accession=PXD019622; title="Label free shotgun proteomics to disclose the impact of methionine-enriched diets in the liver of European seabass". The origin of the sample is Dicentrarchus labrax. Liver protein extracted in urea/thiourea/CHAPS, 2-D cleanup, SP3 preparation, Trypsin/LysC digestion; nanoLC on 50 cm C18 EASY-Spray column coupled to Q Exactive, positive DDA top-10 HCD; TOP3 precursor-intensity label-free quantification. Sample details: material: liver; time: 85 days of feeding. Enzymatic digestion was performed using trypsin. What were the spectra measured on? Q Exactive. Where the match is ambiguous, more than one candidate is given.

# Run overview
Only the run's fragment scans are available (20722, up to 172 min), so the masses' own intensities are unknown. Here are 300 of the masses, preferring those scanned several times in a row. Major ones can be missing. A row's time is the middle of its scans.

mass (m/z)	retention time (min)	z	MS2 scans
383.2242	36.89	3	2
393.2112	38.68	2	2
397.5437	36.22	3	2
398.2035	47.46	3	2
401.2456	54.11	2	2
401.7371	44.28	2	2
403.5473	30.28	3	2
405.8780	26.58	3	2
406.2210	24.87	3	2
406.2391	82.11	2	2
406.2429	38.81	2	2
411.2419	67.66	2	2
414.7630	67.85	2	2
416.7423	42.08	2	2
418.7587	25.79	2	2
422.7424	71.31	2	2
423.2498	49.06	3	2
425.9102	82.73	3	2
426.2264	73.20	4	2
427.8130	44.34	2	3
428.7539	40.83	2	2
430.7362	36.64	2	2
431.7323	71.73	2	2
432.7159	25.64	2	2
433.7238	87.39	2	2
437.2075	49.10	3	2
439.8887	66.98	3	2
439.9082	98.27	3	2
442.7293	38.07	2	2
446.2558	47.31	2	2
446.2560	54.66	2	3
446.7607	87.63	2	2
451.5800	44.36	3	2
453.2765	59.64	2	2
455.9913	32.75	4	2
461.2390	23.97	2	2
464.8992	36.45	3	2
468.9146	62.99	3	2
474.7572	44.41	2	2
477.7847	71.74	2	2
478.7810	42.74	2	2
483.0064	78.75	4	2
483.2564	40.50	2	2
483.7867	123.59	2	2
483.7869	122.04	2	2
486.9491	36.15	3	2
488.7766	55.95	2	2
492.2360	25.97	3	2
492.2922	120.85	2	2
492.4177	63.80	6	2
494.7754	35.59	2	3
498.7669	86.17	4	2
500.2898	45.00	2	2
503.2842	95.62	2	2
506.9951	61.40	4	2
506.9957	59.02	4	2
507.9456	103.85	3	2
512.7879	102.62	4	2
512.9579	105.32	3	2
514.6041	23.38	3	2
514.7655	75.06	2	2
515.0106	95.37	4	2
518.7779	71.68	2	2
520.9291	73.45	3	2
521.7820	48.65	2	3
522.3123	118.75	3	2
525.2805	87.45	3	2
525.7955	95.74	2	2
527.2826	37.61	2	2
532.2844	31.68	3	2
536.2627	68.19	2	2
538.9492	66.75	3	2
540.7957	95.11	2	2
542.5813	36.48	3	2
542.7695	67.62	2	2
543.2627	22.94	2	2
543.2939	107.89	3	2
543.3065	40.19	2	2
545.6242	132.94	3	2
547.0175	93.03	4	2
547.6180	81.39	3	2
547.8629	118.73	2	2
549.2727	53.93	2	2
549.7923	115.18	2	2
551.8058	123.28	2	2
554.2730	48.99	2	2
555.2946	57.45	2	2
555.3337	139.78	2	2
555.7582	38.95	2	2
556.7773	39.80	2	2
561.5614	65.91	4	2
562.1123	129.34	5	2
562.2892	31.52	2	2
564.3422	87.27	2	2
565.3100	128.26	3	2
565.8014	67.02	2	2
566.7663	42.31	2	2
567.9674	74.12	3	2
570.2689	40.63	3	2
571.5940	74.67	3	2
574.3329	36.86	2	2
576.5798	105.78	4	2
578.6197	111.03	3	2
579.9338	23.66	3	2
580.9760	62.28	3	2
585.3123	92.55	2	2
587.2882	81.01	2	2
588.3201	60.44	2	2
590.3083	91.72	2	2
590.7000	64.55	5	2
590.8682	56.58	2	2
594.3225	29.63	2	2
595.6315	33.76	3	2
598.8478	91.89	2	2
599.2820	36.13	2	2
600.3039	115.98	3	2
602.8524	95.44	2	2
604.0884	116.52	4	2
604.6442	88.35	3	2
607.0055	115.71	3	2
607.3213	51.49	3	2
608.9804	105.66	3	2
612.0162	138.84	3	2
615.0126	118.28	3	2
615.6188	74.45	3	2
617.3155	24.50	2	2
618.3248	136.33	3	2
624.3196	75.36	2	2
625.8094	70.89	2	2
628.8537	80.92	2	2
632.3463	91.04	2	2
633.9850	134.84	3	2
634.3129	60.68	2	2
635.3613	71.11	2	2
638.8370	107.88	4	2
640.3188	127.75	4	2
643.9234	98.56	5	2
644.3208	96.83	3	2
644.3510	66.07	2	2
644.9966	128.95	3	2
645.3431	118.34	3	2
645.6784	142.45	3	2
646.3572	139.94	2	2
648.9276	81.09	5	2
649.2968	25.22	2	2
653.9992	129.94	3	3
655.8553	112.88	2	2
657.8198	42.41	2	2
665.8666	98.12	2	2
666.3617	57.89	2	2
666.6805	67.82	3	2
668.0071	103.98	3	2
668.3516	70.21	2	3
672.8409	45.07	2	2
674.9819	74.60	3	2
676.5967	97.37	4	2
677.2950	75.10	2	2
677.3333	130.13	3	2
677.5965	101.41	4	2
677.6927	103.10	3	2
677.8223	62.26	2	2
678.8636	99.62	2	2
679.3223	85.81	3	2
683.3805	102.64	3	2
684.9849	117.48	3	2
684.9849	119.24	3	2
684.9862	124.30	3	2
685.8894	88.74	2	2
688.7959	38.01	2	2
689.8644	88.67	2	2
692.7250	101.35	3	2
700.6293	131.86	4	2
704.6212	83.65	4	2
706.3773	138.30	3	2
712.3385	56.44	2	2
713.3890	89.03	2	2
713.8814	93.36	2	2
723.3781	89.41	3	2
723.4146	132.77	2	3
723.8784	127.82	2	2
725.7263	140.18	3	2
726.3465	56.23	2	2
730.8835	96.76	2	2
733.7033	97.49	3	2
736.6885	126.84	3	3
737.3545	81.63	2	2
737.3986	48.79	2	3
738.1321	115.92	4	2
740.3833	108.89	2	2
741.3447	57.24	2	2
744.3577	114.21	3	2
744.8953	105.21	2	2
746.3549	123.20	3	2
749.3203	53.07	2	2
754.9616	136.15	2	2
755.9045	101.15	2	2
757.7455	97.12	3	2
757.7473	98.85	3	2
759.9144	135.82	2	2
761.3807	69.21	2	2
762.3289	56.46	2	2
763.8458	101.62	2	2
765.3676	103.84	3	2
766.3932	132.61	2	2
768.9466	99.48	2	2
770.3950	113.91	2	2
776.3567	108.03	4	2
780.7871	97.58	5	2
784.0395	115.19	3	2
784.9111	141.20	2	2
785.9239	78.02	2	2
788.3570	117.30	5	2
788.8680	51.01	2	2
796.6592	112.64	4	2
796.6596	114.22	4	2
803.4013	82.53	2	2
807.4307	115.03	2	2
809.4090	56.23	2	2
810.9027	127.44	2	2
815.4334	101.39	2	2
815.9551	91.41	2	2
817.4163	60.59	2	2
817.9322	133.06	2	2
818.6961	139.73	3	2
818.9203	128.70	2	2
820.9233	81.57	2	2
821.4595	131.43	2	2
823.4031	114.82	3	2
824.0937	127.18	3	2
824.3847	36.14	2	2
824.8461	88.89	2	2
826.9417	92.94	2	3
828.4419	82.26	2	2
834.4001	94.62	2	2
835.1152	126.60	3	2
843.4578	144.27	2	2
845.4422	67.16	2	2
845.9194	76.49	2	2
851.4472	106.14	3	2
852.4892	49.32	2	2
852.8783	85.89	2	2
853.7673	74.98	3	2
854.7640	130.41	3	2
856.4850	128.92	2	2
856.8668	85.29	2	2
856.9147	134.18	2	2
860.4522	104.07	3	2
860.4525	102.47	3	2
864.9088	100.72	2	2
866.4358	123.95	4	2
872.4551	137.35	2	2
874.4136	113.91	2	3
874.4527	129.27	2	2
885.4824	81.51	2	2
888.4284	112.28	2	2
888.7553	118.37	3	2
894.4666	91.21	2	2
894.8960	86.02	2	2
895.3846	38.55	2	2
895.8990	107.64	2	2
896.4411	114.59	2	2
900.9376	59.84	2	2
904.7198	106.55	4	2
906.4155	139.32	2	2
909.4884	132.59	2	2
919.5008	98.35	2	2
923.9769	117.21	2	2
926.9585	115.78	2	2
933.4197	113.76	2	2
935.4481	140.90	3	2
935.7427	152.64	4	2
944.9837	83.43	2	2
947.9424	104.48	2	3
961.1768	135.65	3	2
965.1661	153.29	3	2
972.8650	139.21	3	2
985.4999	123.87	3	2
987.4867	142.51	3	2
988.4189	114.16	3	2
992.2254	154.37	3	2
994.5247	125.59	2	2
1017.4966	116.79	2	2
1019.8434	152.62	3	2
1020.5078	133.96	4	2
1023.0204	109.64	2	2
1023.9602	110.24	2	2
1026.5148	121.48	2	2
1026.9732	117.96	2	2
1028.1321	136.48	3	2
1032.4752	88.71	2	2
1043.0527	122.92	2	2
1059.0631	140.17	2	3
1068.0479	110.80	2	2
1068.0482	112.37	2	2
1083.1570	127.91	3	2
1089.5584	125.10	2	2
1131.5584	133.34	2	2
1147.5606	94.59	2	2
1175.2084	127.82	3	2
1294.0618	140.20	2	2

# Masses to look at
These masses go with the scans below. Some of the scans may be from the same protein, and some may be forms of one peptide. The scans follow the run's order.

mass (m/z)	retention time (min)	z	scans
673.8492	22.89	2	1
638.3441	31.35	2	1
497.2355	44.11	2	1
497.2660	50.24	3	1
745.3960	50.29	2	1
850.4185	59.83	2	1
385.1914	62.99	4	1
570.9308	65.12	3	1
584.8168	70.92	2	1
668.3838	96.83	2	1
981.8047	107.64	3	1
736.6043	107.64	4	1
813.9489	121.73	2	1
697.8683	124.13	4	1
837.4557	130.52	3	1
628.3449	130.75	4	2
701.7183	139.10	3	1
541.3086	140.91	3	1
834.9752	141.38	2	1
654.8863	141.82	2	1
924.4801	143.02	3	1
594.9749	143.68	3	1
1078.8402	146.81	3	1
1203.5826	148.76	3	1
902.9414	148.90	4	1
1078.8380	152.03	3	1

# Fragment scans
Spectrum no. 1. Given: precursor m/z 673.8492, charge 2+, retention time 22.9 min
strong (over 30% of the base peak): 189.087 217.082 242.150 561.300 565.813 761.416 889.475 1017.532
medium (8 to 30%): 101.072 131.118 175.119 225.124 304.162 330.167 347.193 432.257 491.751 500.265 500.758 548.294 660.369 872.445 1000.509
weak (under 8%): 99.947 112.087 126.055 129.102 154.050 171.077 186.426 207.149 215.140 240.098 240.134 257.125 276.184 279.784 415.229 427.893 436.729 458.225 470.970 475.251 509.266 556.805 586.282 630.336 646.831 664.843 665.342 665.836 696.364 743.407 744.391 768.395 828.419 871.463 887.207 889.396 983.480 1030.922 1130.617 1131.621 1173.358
Fragment annotation:
- 217.082: b2
- 889.475: y7
- 761.416: y6
- 189.087: a2
- 242.150: internal LQ
- 561.300: y4
- 1017.532: y8
- 565.813: y9(2+)
- 660.369: y5
- 175.119: y1
- 330.167: b3
- 432.257: y3
- 500.758: y8-17(2+)
- 101.072: imm Q
- 872.445: y7-17
- 1000.509: y8-17
- 500.265: y8-18(2+)
- 304.162: y2
- 458.225: b4
- 257.125: internal QQ
- 1131.621: y9 13C
- 1130.617: y9
- 871.463: y7-18
- 744.391: y6-17
- 665.342: p-17(2+)
- 664.843: p-18(2+)
- 743.407: y6-18
- 112.087: imm R-17
- 586.282: b5
- 768.395: b7-18
- 415.229: y3-17
- 630.336: y10(2+)
- 436.729: y7-17(2+)
- 556.805: y9-18(2+)
- 509.266: y8(2+)
Call: SELQQTVEKER
Assignment confidence: 99%
Source protein: Fatty acid synthase (A0A8C4H7N3)

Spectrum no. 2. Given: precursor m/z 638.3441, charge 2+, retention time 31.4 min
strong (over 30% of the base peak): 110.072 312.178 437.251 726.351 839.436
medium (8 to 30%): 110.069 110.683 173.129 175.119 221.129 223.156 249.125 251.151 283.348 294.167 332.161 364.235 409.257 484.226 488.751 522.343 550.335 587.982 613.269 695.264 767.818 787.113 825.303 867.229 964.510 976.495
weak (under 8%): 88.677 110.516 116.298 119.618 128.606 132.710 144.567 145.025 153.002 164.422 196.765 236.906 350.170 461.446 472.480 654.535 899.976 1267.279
Fragment annotation:
- 312.178: y2
- 110.072: imm H
- 726.351: y6
- 437.251: b4
- 839.436: y7
- 175.119: y1
- 251.151: internal IH
- 976.495: y8
- 488.751: y8(2+)
- 550.335: b5
- 223.156: internal IH-28
- 409.257: a4
- 364.235: internal IHI
- 294.167: y2-18
- 964.510: b9
- 613.269: y5
- 484.226: y4
- 522.343: a5
Call: VSIHIIEGDHR
Assignment confidence: 99%
Source protein: Fatty acid synthase (A0A8C4H7N3)

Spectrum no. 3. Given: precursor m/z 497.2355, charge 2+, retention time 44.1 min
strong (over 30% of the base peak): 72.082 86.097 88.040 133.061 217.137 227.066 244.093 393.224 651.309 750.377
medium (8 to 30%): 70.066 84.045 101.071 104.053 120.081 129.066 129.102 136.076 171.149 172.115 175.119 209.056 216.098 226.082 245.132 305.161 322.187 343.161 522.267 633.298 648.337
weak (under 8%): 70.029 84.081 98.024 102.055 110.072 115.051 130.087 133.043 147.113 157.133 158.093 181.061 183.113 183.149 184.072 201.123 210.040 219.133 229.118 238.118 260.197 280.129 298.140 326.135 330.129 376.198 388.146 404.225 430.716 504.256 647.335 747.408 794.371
Fragment annotation:
- 244.093: b2
- 72.082: imm V
- 651.309: y5
- 750.377: y6
- 88.040: a1
- 227.066: b2-17
- 393.224: y3
- 522.267: y4
- 175.119: y1
- 120.081: imm F
- 84.045: imm E-18
- 226.082: b2-18
- 633.298: y5-18
- 322.187: y2
- 101.071: imm Q
- 305.161: y2-17
- 216.098: a2
- 343.161: b3
- 376.198: y3-17
- 102.055: imm E
- 229.118: internal VE
- 158.093: y1-17
- 201.123: internal VE-28
- 430.716: y7-18(2+)
- 330.129: internal EEA
- 504.256: y4-18
- 326.135: b3-17
Call: DQVEEAFR
Assignment confidence: 99%
Source protein: Fatty acid synthase (A0A8C4H7N3)

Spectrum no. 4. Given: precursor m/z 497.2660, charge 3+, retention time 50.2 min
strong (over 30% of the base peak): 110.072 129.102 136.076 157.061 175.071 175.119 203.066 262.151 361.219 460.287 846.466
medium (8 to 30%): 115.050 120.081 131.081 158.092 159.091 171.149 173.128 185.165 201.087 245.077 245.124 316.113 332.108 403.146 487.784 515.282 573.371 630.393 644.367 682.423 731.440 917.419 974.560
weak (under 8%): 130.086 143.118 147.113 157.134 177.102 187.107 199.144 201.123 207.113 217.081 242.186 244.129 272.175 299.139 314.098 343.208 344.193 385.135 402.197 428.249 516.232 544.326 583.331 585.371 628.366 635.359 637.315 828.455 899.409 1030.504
Fragment annotation:
- 361.219: y3
- 460.287: y4
- 846.466: y8
- 203.066: b2
- 262.151: y2
- 175.119: y1
- 175.071: a2
- 731.440: y7
- 630.393: y6
- 245.124: y2-17
- 487.784: y9(2+)
- 917.419: b9
- 403.146: b4
- 201.087: internal EA
- 974.560: y9
- 332.108: b3
- 245.077: internal DE
- 171.149: internal VV-28
- 573.371: y5
- 644.367: y12(2+)
- 316.113: internal DEA
- 158.092: y1-17
- 635.359: y12-18(2+)
- 242.186: internal LK
- 828.455: y8-18
- 343.208: y3-18
- 199.144: internal VV
- 217.081: internal DT
- 402.197: internal KDTG
- 244.129: internal KD
- 187.107: internal VS
- 314.098: b3-18
- 516.232: b5
- 344.193: y3-17
- 899.409: b9-18
- 1030.504: b10
- 428.249: internal ALKD
- 544.326: y10(2+)
- 385.135: b4-18
Call: SDEALKDTGLVVSR
Assignment confidence: 99%
Source protein: Fatty acid synthase (A0A8C4H7N3)

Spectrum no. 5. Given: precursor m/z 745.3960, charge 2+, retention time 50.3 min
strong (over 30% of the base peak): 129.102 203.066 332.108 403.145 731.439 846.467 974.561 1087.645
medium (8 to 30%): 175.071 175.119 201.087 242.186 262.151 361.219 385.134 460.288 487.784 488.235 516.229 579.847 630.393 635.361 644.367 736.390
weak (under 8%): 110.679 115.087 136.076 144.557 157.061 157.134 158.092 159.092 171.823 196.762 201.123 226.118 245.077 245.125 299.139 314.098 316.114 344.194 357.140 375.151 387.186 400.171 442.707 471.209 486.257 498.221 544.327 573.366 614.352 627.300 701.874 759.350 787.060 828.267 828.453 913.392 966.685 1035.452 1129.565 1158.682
Same neutral mass as scan 4, in a different charge state and at about the same time. The peaks in common include scan 4's y5, y6, y7, y8, y9, y9(2+), y10(2+) and y12(2+).
Fragment annotation:
- 846.467: y8
- 974.561: y9
- 403.145: b4
- 731.439: y7
- 332.108: b3
- 203.066: b2
- 1087.645: y10
- 630.393: y6
- 201.087: internal EA
- 242.186: internal LK
- 262.151: y2
- 644.367: y12(2+)
- 516.229: b5
- 175.119: y1
- 460.288: y4
- 385.134: b4-18
- 579.847: y11(2+)
- 487.784: y9(2+)
- 736.390: p-18(2+)
- 635.361: y12-18(2+)
- 488.235: a5
- 175.071: a2
- 361.219: y3
- 316.114: internal DEA
- 1158.682: y11
- 759.350: b7
- 544.327: y10(2+)
- 245.125: y2-17
- 375.151: a4
- 245.077: internal DE
- 314.098: b3-18
- 498.221: b5-18
- 627.300: b6-17
- 828.453: y8-18
- 573.366: y5
- 701.874: y13(2+)
- 387.186: internal DTGL
- 1129.565: b11
- 158.092: y1-17
- 344.194: y3-17
Call: SDEALKDTGLVVSR
Assignment confidence: 99%
Source protein: Fatty acid synthase (A0A8C4H7N3)

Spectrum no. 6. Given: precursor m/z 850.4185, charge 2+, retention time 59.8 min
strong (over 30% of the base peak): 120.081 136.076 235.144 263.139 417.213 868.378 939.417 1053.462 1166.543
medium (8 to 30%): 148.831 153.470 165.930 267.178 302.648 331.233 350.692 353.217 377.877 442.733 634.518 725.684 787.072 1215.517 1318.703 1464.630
Fragment annotation:
- 263.139: b2
- 868.378: y8
- 136.076: imm Y
- 939.417: y9
- 235.144: a2
- 1166.543: y11
- 417.213: b4-18
- 1053.462: y10
Call: VYATVLNAGNNTDGYK
Assignment confidence: 90%
Source protein: Fatty acid synthase (A0A8C4H7N3)

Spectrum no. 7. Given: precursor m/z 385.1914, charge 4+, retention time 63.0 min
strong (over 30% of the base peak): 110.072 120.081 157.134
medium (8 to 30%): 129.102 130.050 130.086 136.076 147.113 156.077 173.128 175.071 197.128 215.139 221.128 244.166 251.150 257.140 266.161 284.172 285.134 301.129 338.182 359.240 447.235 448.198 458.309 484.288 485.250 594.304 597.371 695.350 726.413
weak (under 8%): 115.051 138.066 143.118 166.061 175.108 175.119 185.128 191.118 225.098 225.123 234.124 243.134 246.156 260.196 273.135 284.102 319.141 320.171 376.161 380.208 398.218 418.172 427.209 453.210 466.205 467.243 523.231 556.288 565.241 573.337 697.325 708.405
Fragment annotation:
- 120.081: imm F
- 110.072: imm H
- 284.172: y2
- 301.129: internal YH
- 447.235: y3
- 594.304: y4
- 175.071: a2
- 129.102: y1-18
- 130.086: y1-17
- 147.113: y1
- 266.161: y2-18
- 136.076: imm Y
- 285.134: internal HF
- 695.350: y5
- 251.150: internal LH
- 338.182: internal SLH
- 448.198: internal FYH
- 257.140: internal HF-28
- 485.250: internal SLHF
- 398.218: internal LHF
- 273.135: internal YH-28
- 320.171: internal SLH-18
- 427.209: internal HFAA
- 453.210: b4
Call: DSLHFAATTFYHK
Assignment confidence: 99%
Source protein: Fatty acid synthase (A0A8C4H7N3)

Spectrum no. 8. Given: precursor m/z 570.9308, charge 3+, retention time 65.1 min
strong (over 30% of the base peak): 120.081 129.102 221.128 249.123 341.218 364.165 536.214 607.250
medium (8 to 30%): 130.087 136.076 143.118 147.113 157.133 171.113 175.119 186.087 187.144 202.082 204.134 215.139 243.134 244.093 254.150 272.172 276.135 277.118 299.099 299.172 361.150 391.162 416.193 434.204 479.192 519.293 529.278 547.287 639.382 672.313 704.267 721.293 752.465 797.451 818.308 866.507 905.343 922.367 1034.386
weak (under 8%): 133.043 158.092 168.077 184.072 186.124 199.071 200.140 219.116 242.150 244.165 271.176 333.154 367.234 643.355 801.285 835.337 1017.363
Fragment annotation:
- 221.128: a2
- 536.214: y5
- 120.081: imm F
- 364.165: y3
- 607.250: y6
- 129.102: y1-18
- 249.123: b2
- 299.172: internal QGI
- 147.113: y1
- 721.293: y7
- 204.134: y2
- 243.134: internal LE
- 186.087: internal QG
- 922.367: y9
- 215.139: internal LE-28
- 434.204: b4
- 130.087: y1-17
- 479.192: y4
- 276.135: internal FQ
- 519.293: a5
- 547.287: b5
- 143.118: internal GI-28
- 704.267: y7-17
- 529.278: b5-18
- 361.150: y7(2+)
- 202.082: internal SN
- 416.193: b4-18
- 1034.386: y10-17
- 171.113: internal GI
- 905.343: y9-17
- 818.308: y8-17
- 244.093: internal AGD
- 835.337: y8
- 133.043: imm C(cam)
- 158.092: internal QG-28
- 184.072: internal SN-18
- 186.124: y2-18
- 333.154: internal FQG
Call: TFQGILESNNAGDC[Carbamidomethyl]GK
Assignment confidence: 99%
Source protein: Fatty acid synthase (A0A8C4H7N3)

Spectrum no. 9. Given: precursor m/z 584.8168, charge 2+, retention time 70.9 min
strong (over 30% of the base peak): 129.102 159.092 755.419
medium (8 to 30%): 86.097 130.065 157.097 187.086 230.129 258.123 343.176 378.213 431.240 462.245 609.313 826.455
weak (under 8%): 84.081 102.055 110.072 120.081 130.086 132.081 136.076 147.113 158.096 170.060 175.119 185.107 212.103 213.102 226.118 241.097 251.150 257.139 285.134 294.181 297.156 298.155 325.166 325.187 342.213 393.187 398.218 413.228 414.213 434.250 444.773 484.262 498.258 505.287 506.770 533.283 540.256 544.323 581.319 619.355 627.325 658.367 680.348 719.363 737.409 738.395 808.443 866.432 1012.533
Fragment annotation:
- 159.092: imm W
- 755.419: y6
- 129.102: a2
- 343.176: b3
- 826.455: y7
- 230.129: internal WA-28
- 431.240: y3
- 378.213: y6(2+)
- 462.245: internal PNLH
- 258.123: internal WA
- 157.097: b2
- 609.313: internal PNLHF
- 86.097: imm L/I
- 498.258: y8-17(2+)
- 294.181: y2
- 414.213: b4
- 285.134: internal HF
- 110.072: imm H
- 325.187: internal PNL
- 1012.533: y8
- 544.323: y4
- 658.367: y5
- 212.103: internal PN
- 120.081: imm F
- 147.113: y1
- 84.081: imm K-17
- 257.139: internal HF-28
- 325.166: b3-18
- 738.395: b7
- 251.150: internal LH
- 413.228: y3-18
- 130.086: y1-17
- 506.770: y8(2+)
- 398.218: internal LHF
Call: GVWAPNLHFK
Assignment confidence: 99%
Source protein: Fatty acid synthase (A0A8C4H7N3)

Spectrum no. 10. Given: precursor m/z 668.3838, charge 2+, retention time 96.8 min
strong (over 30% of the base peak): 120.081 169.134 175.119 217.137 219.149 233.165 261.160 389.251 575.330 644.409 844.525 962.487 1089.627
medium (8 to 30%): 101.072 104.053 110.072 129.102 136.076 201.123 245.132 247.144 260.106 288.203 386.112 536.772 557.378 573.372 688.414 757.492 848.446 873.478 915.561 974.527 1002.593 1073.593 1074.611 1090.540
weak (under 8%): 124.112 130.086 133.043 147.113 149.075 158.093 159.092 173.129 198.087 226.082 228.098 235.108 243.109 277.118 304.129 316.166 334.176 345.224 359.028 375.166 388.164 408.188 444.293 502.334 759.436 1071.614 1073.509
Fragment annotation:
- 120.081: imm F
- 219.149: a2
- 644.409: y6
- 1089.627: y11
- 175.119: y1
- 844.525: y8
- 247.144: b2
- 757.492: y7
- 1002.593: y10
- 915.561: y9
- 557.378: y5
- 345.224: y3
- 444.293: y4
- 158.093: y1-17
- 334.176: b3
- 316.166: b3-18
- 1071.614: y11-18
Call: VFSSASLSLVAVR
Assignment confidence: 99%
Source protein: Fatty acid synthase (A0A8C4H7N3)
Looks chimeric with: LMQNC[Carbamidomethyl]LWTLR/2 at m/z 667.84, with b2 245.132, y2 288.203, y3 389.251, y4 575.330, y5 688.414, y6 848.446, y7 962.487, y8 1090.540

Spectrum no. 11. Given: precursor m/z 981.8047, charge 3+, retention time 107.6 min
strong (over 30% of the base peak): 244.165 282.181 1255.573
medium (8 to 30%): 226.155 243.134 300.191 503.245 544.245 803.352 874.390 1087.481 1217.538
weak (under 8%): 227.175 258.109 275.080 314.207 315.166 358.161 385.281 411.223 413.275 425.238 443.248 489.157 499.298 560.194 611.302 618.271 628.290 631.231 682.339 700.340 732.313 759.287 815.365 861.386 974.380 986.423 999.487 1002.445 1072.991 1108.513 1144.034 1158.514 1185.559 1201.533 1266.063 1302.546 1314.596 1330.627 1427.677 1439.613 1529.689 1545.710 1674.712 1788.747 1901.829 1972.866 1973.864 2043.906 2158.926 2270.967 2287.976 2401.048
Fragment annotation:
- 244.165: y2
- 282.181: b3-18
- 226.155: y2-18
- 300.191: b3
- 503.245: y5
- 1217.538: y12
- 874.390: y9
- 803.352: y8
- 243.134: internal LE
- 732.313: y7
- 1545.710: y15
- 358.161: internal LED
- 227.175: internal IL
- 314.207: internal SIL
- 1002.445: y10
- 1330.627: y13
- 385.281: a4
- 413.275: b4
- 1108.513: y21(2+)
- 443.248: internal SILE
- 1266.063: y24(2+)
- 1072.991: y20(2+)
- 618.271: y6
- 1144.034: y22(2+)
- 258.109: internal DAA
Call: VSILEDAALDSFHSQISQQAANDSGDPK
Assignment confidence: 99%
Source protein: Fatty acid synthase (A0A8C4H7N3)
Looks chimeric with: ADGC[Carbamidomethyl]TVESYSSFC[Carbamidomethyl]GGLPAPEC[Carbamidomethyl]SDNPLR/3 at m/z 982.75, with y4 499.298, y7 861.386, y9 1087.481, y10 1158.514, y11 1255.573

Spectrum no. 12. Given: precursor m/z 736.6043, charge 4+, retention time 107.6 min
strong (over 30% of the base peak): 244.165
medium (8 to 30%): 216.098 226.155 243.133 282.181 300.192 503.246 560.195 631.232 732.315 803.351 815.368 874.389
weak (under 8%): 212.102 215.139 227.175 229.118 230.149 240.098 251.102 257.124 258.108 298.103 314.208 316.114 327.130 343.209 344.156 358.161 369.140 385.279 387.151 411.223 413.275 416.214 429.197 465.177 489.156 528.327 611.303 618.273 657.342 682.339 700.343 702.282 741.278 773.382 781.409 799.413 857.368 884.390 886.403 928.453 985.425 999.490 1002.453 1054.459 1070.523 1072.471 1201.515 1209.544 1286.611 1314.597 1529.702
Same neutral mass as scan 11, in a different charge state and at about the same time. Recurring here: scan 11's b4, y2, y5, y6, y7, y8, y9 and y10.
Fragment annotation:
- 244.165: y2
- 282.181: b3-18
- 803.351: y8
- 874.389: y9
- 732.315: y7
- 300.192: b3
- 226.155: y2-18
- 216.098: internal SQ
- 503.246: y5
- 243.133: internal LE
- 227.175: internal IL
- 258.108: internal DAA
- 618.273: y6
- 215.139: internal LE-28
- 413.275: b4
- 985.425: y10-17
- 416.214: y4
- 358.161: internal LED
- 385.279: a4
- 781.409: b8-18
- 314.208: internal SIL
- 257.124: internal QQ
- 298.103: internal EDA-18
- 1002.453: y10
- 316.114: internal EDA
- 857.368: y9-17
- 344.156: internal SQQ
- 429.197: internal LEDA
- 799.413: b8
- 229.118: internal LD
- 657.342: b6
- 387.151: internal EDAA
Call: VSILEDAALDSFHSQISQQAANDSGDPK
Assignment confidence: 90%
Source protein: Fatty acid synthase (A0A8C4H7N3)

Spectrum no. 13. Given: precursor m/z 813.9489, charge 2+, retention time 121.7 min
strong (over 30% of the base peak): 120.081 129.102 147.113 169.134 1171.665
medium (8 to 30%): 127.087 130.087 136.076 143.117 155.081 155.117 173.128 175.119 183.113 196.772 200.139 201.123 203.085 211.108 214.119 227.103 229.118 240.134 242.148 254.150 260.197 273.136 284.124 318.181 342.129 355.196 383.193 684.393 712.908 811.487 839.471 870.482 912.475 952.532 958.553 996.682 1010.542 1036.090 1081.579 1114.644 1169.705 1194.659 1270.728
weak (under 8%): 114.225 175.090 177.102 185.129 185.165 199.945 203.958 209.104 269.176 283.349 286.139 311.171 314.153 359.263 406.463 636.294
Fragment annotation:
- 120.081: imm F
- 129.102: y1-18
- 147.113: y1
- 1171.665: y11
- 260.197: y2
- 958.553: y8
- 712.908: y14(2+)
- 1114.644: y10
- 684.393: y13(2+)
- 203.085: b2
- 1270.728: y12
- 254.150: internal GPV
- 811.487: y7
- 214.119: internal VGG
- 130.087: y1-17
- 359.263: y3
- 311.171: internal GPVG
- 175.090: a2
Call: AMGPVGGVFHLAMVLK
Assignment confidence: 99%
Source protein: Fatty acid synthase (A0A8C4H7N3)

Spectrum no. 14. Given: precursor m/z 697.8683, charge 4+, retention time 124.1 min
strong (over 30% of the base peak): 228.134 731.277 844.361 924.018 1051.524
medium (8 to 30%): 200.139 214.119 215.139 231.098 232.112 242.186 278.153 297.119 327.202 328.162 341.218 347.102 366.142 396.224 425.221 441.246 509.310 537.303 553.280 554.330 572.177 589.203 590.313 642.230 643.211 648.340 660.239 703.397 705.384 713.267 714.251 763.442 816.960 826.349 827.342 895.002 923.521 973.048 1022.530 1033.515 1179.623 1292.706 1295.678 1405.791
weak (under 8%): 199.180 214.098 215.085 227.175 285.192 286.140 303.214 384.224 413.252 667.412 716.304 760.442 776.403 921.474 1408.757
Fragment annotation:
- 1051.524: y9
- 731.277: b7
- 844.361: b8
- 924.018: y17(2+) 13C
- 228.134: internal NL
- 1179.623: y10
- 923.521: y17(2+)
- 713.267: b7-18
- 714.251: b7-17
- 425.221: y3
- 1292.706: y11
- 441.246: internal KPNT
- 200.139: internal NL-28
- 341.218: internal NLL
- 660.239: b6
- 1405.791: y12
- 214.119: internal VN
- 643.211: b6-17
- 572.177: b5-17
- 297.119: b3-17
- 827.342: b8-17
- 826.349: b8-18
- 589.203: b5
- 278.153: y2
- 816.960: y14(2+)
- 642.230: b6-18
- 973.048: y18(2+)
- 347.102: internal C[Carbamidomethyl]DA
- 895.002: y16(2+)
- 328.162: internal GGVN
- 553.280: y4
- 590.313: y10(2+)
- 703.397: y12(2+)
- 327.202: internal VNL
- 1033.515: y9-18
- 242.186: internal LK
- 199.180: internal LL-28
- 384.224: internal GVNL
- 227.175: internal LL
Call: QGQC[Carbamidomethyl]DAALVGGVNLLLKPNTSVQFMK
Assignment confidence: 99%
Source protein: Fatty acid synthase (A0A8C4H7N3)

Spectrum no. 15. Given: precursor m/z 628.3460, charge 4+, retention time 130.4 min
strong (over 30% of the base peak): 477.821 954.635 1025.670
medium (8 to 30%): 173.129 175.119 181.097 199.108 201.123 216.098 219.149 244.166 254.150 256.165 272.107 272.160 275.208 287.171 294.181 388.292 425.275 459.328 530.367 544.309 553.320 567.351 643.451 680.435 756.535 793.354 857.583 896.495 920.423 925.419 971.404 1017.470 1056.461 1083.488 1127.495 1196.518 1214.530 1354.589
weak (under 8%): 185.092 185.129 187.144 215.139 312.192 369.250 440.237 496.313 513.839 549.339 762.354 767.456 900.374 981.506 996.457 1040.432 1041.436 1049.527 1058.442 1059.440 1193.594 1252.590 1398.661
Fragment annotation:
- 954.635: y9
- 1025.670: y10
- 477.821: y9(2+)
- 857.583: y8
- 1196.518: b11-18
- 216.098: b3
- 643.451: y6
- 756.535: y7
- 567.351: internal PTLLAA
- 1083.488: b10
- 173.129: internal SI-28
- 201.123: internal SI
- 530.367: y5
- 459.328: y4
- 1214.530: b11
- 294.181: internal PTL-18
- 254.150: internal ASI-18
- 199.108: internal PT
- 425.275: internal PTLL
- 275.208: y2
- 388.292: y3
- 181.097: internal PT-18
- 920.423: b9
- 256.165: internal LAA
- 272.160: internal ASI
- 1354.589: b13-18
- 312.192: internal PTL
- 187.144: internal TL-28
- 185.129: internal IA
- 215.139: internal TL
- 496.313: internal PTLLA
- 369.250: internal LLAA
Call: SAGVAFHSYYMASIAPTLLAALKK
Assignment confidence: 90%
Source protein: Fatty acid synthase (A0A8C4H7N3)

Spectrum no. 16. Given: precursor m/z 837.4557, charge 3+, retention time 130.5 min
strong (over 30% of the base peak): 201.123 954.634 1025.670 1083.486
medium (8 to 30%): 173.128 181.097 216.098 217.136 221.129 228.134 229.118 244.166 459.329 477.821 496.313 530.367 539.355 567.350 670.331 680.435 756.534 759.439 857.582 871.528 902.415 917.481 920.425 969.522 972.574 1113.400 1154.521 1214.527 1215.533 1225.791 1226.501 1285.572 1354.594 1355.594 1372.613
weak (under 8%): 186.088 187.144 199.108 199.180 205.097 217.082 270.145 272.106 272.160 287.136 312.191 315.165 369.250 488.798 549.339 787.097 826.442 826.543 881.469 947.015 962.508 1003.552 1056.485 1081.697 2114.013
The same neutral mass as scan 15, at another charge and at about the same time. The peaks in common include scan 15's b11, y4, y5, y7, y8, y9, y9(2+) and y10.
Fragment annotation:
- 954.634: y9
- 1025.670: y10
- 1083.486: b10
- 201.123: internal SI
- 1355.594: b13-18 13C
- 1354.594: b13-18
- 567.350: internal PTLLAA
- 1215.533: b11 13C
- 173.128: internal SI-28
- 477.821: y9(2+)
- 459.329: y4
- 1214.527: b11
- 530.367: y5
- 181.097: internal PT-18
- 216.098: b3
- 1285.572: b12
- 902.415: b9-18
- 857.582: y8
- 756.534: y7
- 228.134: internal AGV
- 920.425: b9
- 1225.791: y12
- 496.313: internal PTLLA
- 670.331: b7
- 272.160: internal ASI
- 369.250: internal LLAA
- 199.108: internal PT
- 312.191: internal PTL
- 270.145: internal APT
- 315.165: b4
Call: SAGVAFHSYYMASIAPTLLAALKK
Assignment confidence: 99%
Source protein: Fatty acid synthase (A0A8C4H7N3)

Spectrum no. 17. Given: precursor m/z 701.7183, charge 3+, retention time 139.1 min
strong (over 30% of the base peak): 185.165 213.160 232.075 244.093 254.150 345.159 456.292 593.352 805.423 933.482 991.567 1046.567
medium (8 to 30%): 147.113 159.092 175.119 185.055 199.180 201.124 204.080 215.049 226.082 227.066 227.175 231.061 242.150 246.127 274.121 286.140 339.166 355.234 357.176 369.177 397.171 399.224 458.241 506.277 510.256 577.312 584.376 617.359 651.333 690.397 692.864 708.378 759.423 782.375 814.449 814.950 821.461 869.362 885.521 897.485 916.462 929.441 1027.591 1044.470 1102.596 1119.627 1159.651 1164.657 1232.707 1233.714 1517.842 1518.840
Fragment annotation:
- 232.075: b2
- 593.352: y5
- 345.159: b3
- 456.292: y4
- 991.567: y9
- 244.093: internal QD
- 821.461: y7
- 1119.627: y10
- 175.119: y1
- 357.176: internal LQD
- 814.950: y15-18(2+) 13C
- 199.180: internal LL-28
- 242.150: internal LQ
- 708.378: y6
- 286.140: internal DGL
- 1102.596: y10-17
- 759.423: y14(2+)
- 1233.714: y11 13C
- 1232.707: y11
- 204.080: a2
- 1518.840: y14 13C
- 1517.842: y14
- 246.127: internal C[Carbamidomethyl]L-28
- 814.449: y15-18(2+)
- 458.241: b4
- 399.224: internal DGLL
- 227.175: internal LL
- 274.121: internal C[Carbamidomethyl]L
- 355.234: internal LLQ
Call: AC[Carbamidomethyl]LLQDGLLQGLLDHPALR
Assignment confidence: 99%
Source protein: Fatty acid synthase (A0A8C4H7N3)

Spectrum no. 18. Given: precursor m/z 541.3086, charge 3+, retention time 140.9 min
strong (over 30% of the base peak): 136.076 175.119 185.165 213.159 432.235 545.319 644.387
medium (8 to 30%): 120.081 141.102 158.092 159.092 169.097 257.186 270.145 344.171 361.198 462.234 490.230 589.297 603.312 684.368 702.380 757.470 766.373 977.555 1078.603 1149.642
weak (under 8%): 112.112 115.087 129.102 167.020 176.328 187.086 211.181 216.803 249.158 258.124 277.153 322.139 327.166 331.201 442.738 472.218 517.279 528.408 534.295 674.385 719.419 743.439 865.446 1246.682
Fragment annotation:
- 545.319: y4
- 136.076: imm Y
- 644.387: y5
- 432.235: y3
- 185.165: a2
- 213.159: b2
- 175.119: y1
- 757.470: y6
- 361.198: y2
- 1078.603: y9
- 141.102: internal PA-28
- 702.380: b7
- 158.092: y1-17
- 344.171: y2-17
- 270.145: internal PAT
- 490.230: internal PATGY
- 977.555: y8
- 603.312: internal PATGYL
- 684.368: b7-18
- 159.092: imm W
- 1149.642: y10
- 169.097: internal PA
- 327.166: internal PATG
- 674.385: a7
- 865.446: b8
- 258.124: internal AW
- 277.153: internal LY
- 1246.682: y11
- 249.158: internal LY-28
- 322.139: internal TGY
Call: VLYPATGYLVLAWR
Assignment confidence: 99%
Source protein: Fatty acid synthase (A0A8C4H7N3)

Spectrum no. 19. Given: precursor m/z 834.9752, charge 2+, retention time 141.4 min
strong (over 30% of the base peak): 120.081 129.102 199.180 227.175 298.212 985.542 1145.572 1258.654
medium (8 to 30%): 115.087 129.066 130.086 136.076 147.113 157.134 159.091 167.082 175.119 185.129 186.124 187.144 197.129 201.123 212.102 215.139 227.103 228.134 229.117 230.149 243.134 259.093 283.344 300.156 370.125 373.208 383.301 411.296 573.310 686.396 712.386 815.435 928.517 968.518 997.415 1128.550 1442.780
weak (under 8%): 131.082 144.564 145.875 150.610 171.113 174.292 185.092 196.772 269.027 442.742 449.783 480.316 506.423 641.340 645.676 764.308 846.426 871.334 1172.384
Fragment annotation:
- 298.212: b3
- 1145.572: y10
- 227.175: b2
- 985.542: y9
- 199.180: a2
- 1258.654: y11
- 185.129: internal LA
- 411.296: b4
- 1442.780: y13
- 383.301: a4
- 928.517: y8
- 573.310: y5
- 243.134: internal LE
- 815.435: y7
- 686.396: y6
- 175.119: y1
- 968.518: y9-17
- 228.134: internal LN
- 157.134: internal LA-28
- 215.139: internal LE-28
- 300.156: internal GLE
- 1128.550: y10-17
- 171.113: internal GL
Call: LLALLC[Carbamidomethyl]GLELNGNLR
Assignment confidence: 99%
Source protein: Fatty acid synthase (A0A8C4H7N3)

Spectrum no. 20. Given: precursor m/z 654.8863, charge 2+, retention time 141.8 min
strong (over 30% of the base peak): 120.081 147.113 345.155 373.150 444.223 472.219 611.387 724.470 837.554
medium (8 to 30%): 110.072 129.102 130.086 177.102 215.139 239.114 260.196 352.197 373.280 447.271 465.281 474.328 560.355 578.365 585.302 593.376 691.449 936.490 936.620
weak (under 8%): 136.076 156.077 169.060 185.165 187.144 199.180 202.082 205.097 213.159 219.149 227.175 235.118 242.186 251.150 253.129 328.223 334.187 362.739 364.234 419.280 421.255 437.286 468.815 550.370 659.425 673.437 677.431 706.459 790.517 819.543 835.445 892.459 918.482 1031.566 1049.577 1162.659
Fragment annotation:
- 120.081: imm F
- 345.155: a4
- 373.150: b4
- 837.554: y7
- 472.219: b5
- 724.470: y6
- 611.387: y5
- 444.223: a5
- 147.113: y1
- 465.281: internal LLHT
- 474.328: y4
- 129.102: y1-18
- 130.086: y1-17
- 177.102: internal GF-28
- 260.196: y2
- 110.072: imm H
- 585.302: b6
- 936.620: y8
- 352.197: internal LHT
- 215.139: internal TL
- 593.376: y5-18
- 373.280: y3
- 936.490: b9
- 239.114: internal HT
- 187.144: internal TL-28
- 419.280: y7(2+)
- 1049.577: b10
- 1031.566: b10-18
- 251.150: internal LH
- 918.482: b9-18
- 835.445: b8
- 364.234: internal LLH
- 819.543: y7-18
- 334.187: internal LHT-18
- 199.180: internal LL-28
- 1162.659: b11
- 328.223: internal TLL
- 706.459: y6-18
- 468.815: y8(2+)
- 185.165: internal VL-28
- 242.186: y2-18
- 213.159: internal VL
- 205.097: internal GF
- 227.175: internal LL
- 362.739: y6(2+)
- 169.060: b2
Call: [Gln->pyro-Glu]-QGGFVLLHTLLK
Assignment confidence: 99%
Source protein: Fatty acid synthase (A0A8C4H7N3)

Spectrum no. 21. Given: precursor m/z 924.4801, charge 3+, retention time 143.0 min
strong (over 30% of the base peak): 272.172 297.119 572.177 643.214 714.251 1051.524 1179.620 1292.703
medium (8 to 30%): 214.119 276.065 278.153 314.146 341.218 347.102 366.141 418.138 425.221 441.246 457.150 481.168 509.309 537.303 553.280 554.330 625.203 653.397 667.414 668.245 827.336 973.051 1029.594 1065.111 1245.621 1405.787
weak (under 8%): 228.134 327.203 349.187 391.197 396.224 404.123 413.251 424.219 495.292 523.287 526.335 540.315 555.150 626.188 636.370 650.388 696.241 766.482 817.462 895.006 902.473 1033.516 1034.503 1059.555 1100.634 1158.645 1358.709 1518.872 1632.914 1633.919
Relative to scan 14, the neutral mass is about 17.03 Da lighter. The peaks in common include that scan's y3, y4, y9, y10, y11, y12, y16(2+) and y18(2+). Moved by the same mass: scan 14's b5 to 572.177, b6 to 643.214, b7 to 714.251, b8 to 827.336.
Fragment annotation:
- 643.214: b6
- 572.177: b5
- 1051.524: y9
- 297.119: b3
- 714.251: b7
- 1179.620: y10
- 1292.703: y11
- 973.051: y18(2+)
- 457.150: b4
- 347.102: internal C[Carbamidomethyl]DA
- 1029.594: y19(2+)
- 1405.787: y12
- 425.221: y3
- 1065.111: y20(2+)
- 441.246: internal KPNT
- 553.280: y4
- 276.065: internal C[Carbamidomethyl]D
- 278.153: y2
- 418.138: internal C[Carbamidomethyl]DAA
- 341.218: internal NLL
- 625.203: b6-18
- 827.336: b8
- 555.150: b5-17
- 1633.919: y14 13C
- 228.134: internal NL
- 327.203: internal VNL
- 696.241: b7-18
- 1632.914: y14
- 1034.503: y9-17
- 1518.872: y13
- 626.188: b6-17
- 895.006: y16(2+)
- 1100.634: y21(2+)
- 1033.516: y9-18
- 404.123: internal QC[Carbamidomethyl]D
Call: [Gln->pyro-Glu]-QGQC[Carbamidomethyl]DAALVGGVNLLLKPNTSVQFMK
Assignment confidence: 99%
Source protein: Fatty acid synthase (A0A8C4H7N3)
Looks chimeric with: VGGYILGEFGNLIAGDPR/2 at m/z 924.49, with b3 214.119, y2 272.172, y10 1059.555, y12 1245.621, y13 1358.709

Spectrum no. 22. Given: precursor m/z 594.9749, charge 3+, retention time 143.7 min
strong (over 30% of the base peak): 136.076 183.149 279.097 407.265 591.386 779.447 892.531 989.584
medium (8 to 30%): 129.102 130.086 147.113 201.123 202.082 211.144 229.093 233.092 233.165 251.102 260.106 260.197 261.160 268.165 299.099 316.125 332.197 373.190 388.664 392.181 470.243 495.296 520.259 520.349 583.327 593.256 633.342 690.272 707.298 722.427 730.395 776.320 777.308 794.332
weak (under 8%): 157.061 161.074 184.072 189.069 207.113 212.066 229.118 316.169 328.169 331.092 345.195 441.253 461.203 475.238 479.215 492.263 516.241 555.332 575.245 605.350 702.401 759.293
Fragment annotation:
- 136.076: imm Y
- 779.447: y7
- 989.584: y9
- 279.097: b2
- 183.149: internal PL-28
- 892.531: y8
- 407.265: y3
- 591.386: y5
- 251.102: a2
- 260.106: internal GMA
- 260.197: y2
- 147.113: y1
- 520.349: y4
- 202.082: internal SN
- 129.102: y1-18
- 373.190: internal LGMA
- 722.427: y6
- 707.298: b6
- 583.327: internal PLGMAL
- 392.181: b3
- 211.144: internal PL
- 201.123: internal LS
- 690.272: b6-17
- 130.086: y1-17
- 470.243: internal PLGMA
- 332.197: internal ALF
- 268.165: internal PLG
- 593.256: b5
- 777.308: b7-17
- 233.165: internal LF-28
- 794.332: b7
- 776.320: b7-18
- 495.296: y9(2+)
- 316.125: internal SNN
- 229.093: internal NN
- 261.160: internal LF
- 461.203: b4-18
- 575.245: b5-18
- 189.069: internal GM
- 479.215: b4
- 229.118: internal DL
- 161.074: internal GM-28
- 184.072: internal SN-18
- 316.169: internal MAL
Call: YDLSNNSPLGMALFLK
Assignment confidence: 99%
Source protein: Fatty acid synthase (A0A8C4H7N3)

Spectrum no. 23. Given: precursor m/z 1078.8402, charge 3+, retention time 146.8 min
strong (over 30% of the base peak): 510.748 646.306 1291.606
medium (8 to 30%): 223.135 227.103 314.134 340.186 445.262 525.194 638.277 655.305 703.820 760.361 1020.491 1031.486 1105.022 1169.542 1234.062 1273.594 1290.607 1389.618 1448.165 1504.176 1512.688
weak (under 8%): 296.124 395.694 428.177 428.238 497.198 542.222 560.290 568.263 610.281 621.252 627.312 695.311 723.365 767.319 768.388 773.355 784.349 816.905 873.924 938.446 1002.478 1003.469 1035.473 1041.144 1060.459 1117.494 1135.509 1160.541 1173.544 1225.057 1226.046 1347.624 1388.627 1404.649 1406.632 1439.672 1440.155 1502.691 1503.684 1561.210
Fragment annotation:
- 646.306: y11(2+)
- 1291.606: y11
- 510.748: y8(2+)
- 703.820: y12(2+)
- 227.103: internal PE
- 445.262: y3
- 1448.165: y24(2+)
- 1234.062: y20(2+)
- 1273.594: y11-18
- 1169.542: y19(2+)
- 1020.491: y8
- 340.186: b3
- 1290.607: y21(2+)
- 314.134: internal PES
- 638.277: b6-17
- 1105.022: y18(2+)
- 655.305: b6
- 1512.688: y25(2+)
- 760.361: y13(2+)
- 1031.486: y17(2+)
- 1504.176: y25-17(2+)
- 223.135: y3(2+)
- 1389.618: y12-17
- 1347.624: y22(2+)
- 1406.632: y12
- 873.924: y15(2+)
- 395.694: y6(2+)
- 773.355: y6-17
- 428.177: internal PESN
- 1041.144: y26(3+)
- 1404.649: y23(2+)
- 1135.509: y9
- 1003.469: y8-17
- 542.222: internal PESNN
- 1002.478: y8-18
- 627.312: a6
- 938.446: y16(2+)
- 768.388: b7
- 1173.544: b10
- 568.263: y9(2+)
- 296.124: internal PES-18
- 428.238: y3-17
- 1160.541: y19-18(2+)
- 1503.684: y25-18(2+)
- 1388.627: y12-18
- 560.290: y4
- 1561.210: y26(2+)
- 695.311: y12-17(2+)
- 1502.691: y13-17
- 1225.057: y20-18(2+)
- 816.905: y14(2+)
Call: LPESNNLEEFWENLLN[Deamidated]GVDMVTEDNRR
Assignment confidence: 99%
Source protein: Fatty acid synthase (A0A8C4H7N3)

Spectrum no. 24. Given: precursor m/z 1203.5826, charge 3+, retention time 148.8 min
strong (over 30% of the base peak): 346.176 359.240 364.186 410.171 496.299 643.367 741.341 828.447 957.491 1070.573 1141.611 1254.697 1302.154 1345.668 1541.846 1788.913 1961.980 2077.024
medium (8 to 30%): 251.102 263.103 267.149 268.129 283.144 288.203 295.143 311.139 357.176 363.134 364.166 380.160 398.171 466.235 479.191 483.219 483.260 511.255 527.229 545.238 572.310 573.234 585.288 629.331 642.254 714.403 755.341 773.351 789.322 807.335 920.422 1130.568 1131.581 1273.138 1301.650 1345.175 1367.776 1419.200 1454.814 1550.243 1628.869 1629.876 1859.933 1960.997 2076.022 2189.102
Fragment annotation:
- 1141.611: y10
- 346.176: b3-18
- 957.491: y8
- 1070.573: y9
- 496.299: y4
- 1254.697: y11
- 828.447: y7
- 2077.024: y19 13C
- 359.240: y3
- 1788.913: y16
- 1302.154: y25(2+) 13C
- 410.171: internal FFD
- 364.186: b3
- 1541.846: y14
- 643.367: y5
- 311.139: internal YF
- 1859.933: y17
- 1629.876: y15 13C
- 483.260: a4
- 1454.814: y13
- 2076.022: y19
- 283.144: internal YF-28
- 1628.869: y15
- 398.171: internal SYF
- 714.403: y6
- 1273.138: y24(2+)
- 1367.776: y12
- 1301.650: y25(2+)
- 1960.997: y18
- 288.203: y2
- 251.102: internal SY
- 380.160: internal SYF-18
- 357.176: internal LEN
- 2189.102: y20
- 263.103: internal FD
- 755.341: b6-18
- 511.255: b4
- 267.149: internal FF-28
- 773.351: b6
- 295.143: internal FF
- 585.288: internal PSTAID
- 573.234: internal YFFD
- 920.422: b7
- 1130.568: y21(2+)
- 1345.175: y26(2+)
- 545.238: internal SYFF
Call: LSYFFDFSGPSTAIDTAC[Carbamidomethyl]SSSLLALENAFHAIR
Assignment confidence: 99%
Source protein: Fatty acid synthase (A0A8C4H7N3)

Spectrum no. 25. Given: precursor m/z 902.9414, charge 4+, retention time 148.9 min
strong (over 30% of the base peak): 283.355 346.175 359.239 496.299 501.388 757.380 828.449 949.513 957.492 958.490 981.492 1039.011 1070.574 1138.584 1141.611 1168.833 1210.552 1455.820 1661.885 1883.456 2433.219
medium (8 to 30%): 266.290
The same neutral mass as scan 24, in a different charge state and at about the same time. Shared peaks include scan 24's y3, y4, y7, y8, y9 and y10.
Fragment annotation:
- 1141.611: y10
- 958.490: y8 13C
- 828.449: y7
- 957.492: y8
- 496.299: y4
- 1070.574: y9
- 359.239: y3
- 346.175: b3-18
Call: LSYFFDFSGPSTAIDTAC[Carbamidomethyl]SSSLLALENAFHAIR
Assignment confidence: 60%
Source protein: Fatty acid synthase (A0A8C4H7N3), if the peptide is right

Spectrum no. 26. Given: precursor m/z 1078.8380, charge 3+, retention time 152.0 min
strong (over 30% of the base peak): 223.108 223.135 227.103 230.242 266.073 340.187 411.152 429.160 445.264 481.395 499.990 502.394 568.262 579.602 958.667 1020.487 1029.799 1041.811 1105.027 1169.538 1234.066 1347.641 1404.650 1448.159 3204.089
The same precursor as scan 23, but 5 min later. Recurring here: that scan's y8, y9(2+), y18(2+), y19(2+), y20(2+), y22(2+), y23(2+) and y24(2+).
Fragment annotation:
- 1169.538: y19(2+)
- 227.103: internal PE
- 1404.650: y23(2+)
- 1448.159: y24(2+)
- 1347.641: y22(2+)
- 1020.487: y8
- 445.264: y3
- 1234.066: y20(2+)
- 340.187: b3
- 1105.027: y18(2+)
- 568.262: y9(2+)
- 223.135: y3(2+)
Call: LPESNNLEEFWENLLN[Deamidated]GVDMVTEDNRR
Assignment confidence: 70%
Could also be: LPESNNLEEFWEN[Deamidated]LLNGVDMVTEDNRR - 15%
The fragments leave the site open.
Source protein: Fatty acid synthase (A0A8C4H7N3)

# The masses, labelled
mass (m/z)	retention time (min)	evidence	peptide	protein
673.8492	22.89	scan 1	SELQQTVEKER	Fatty acid synthase (A0A8C4H7N3)
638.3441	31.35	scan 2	VSIHIIEGDHR	Fatty acid synthase (A0A8C4H7N3)
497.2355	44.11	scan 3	DQVEEAFR	Fatty acid synthase (A0A8C4H7N3)
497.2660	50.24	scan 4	SDEALKDTGLVVSR	Fatty acid synthase (A0A8C4H7N3)
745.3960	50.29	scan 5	SDEALKDTGLVVSR	Fatty acid synthase (A0A8C4H7N3)
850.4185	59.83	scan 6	VYATVLNAGNNTDGYK	Fatty acid synthase (A0A8C4H7N3)
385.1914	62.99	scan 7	DSLHFAATTFYHK	Fatty acid synthase (A0A8C4H7N3)
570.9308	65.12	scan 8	TFQGILESNNAGDC[Carbamidomethyl]GK	Fatty acid synthase (A0A8C4H7N3)
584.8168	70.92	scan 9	GVWAPNLHFK	Fatty acid synthase (A0A8C4H7N3)
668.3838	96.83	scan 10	VFSSASLSLVAVR	Fatty acid synthase (A0A8C4H7N3)
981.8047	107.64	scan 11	VSILEDAALDSFHSQISQQAANDSGDPK	Fatty acid synthase (A0A8C4H7N3)
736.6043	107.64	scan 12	VSILEDAALDSFHSQISQQAANDSGDPK	Fatty acid synthase (A0A8C4H7N3)
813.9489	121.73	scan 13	AMGPVGGVFHLAMVLK	Fatty acid synthase (A0A8C4H7N3)
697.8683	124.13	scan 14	QGQC[Carbamidomethyl]DAALVGGVNLLLKPNTSVQFMK	Fatty acid synthase (A0A8C4H7N3)
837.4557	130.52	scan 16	SAGVAFHSYYMASIAPTLLAALKK	Fatty acid synthase (A0A8C4H7N3)
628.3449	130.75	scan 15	SAGVAFHSYYMASIAPTLLAALKK	Fatty acid synthase (A0A8C4H7N3)
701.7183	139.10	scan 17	AC[Carbamidomethyl]LLQDGLLQGLLDHPALR	Fatty acid synthase (A0A8C4H7N3)
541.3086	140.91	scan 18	VLYPATGYLVLAWR	Fatty acid synthase (A0A8C4H7N3)
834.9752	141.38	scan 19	LLALLC[Carbamidomethyl]GLELNGNLR	Fatty acid synthase (A0A8C4H7N3)
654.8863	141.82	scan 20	[Gln->pyro-Glu]-QGGFVLLHTLLK	Fatty acid synthase (A0A8C4H7N3)
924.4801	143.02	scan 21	[Gln->pyro-Glu]-QGQC[Carbamidomethyl]DAALVGGVNLLLKPNTSVQFMK	Fatty acid synthase (A0A8C4H7N3)
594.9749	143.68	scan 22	YDLSNNSPLGMALFLK	Fatty acid synthase (A0A8C4H7N3)
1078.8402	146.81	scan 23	LPESNNLEEFWENLLN[Deamidated]GVDMVTEDNRR	Fatty acid synthase (A0A8C4H7N3)
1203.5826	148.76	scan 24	LSYFFDFSGPSTAIDTAC[Carbamidomethyl]SSSLLALENAFHAIR	Fatty acid synthase (A0A8C4H7N3)
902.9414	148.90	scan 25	LSYFFDFSGPSTAIDTAC[Carbamidomethyl]SSSLLALENAFHAIR (uncertain)	Fatty acid synthase (A0A8C4H7N3), if the peptide is right
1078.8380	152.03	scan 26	LPESNNLEEFWENLLN[Deamidated]GVDMVTEDNRR (site uncertain)	Fatty acid synthase (A0A8C4H7N3)

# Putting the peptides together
- Scans 1, 2, 3, 4, 5, 6, 7, 8, 9, 10, 11, 12, 13, 14, 15, 16, 17, 18, 19, 20, 21, 22, 23, 24 and 26: 20 peptides of Fatty acid synthase (A0A8C4H7N3). These scans cover residues 13-39, 144-202, 242-257, 351-360, 500-513, 654-677, 862-875, 936-963, 985-1000, 1166-1210, 1326-1337, 1369-1381, 1759-1774, 1821-1828, 1948-1963, 2398-2410 and 2456-2466 of its 2495 residues. Scan 25 may belong here too.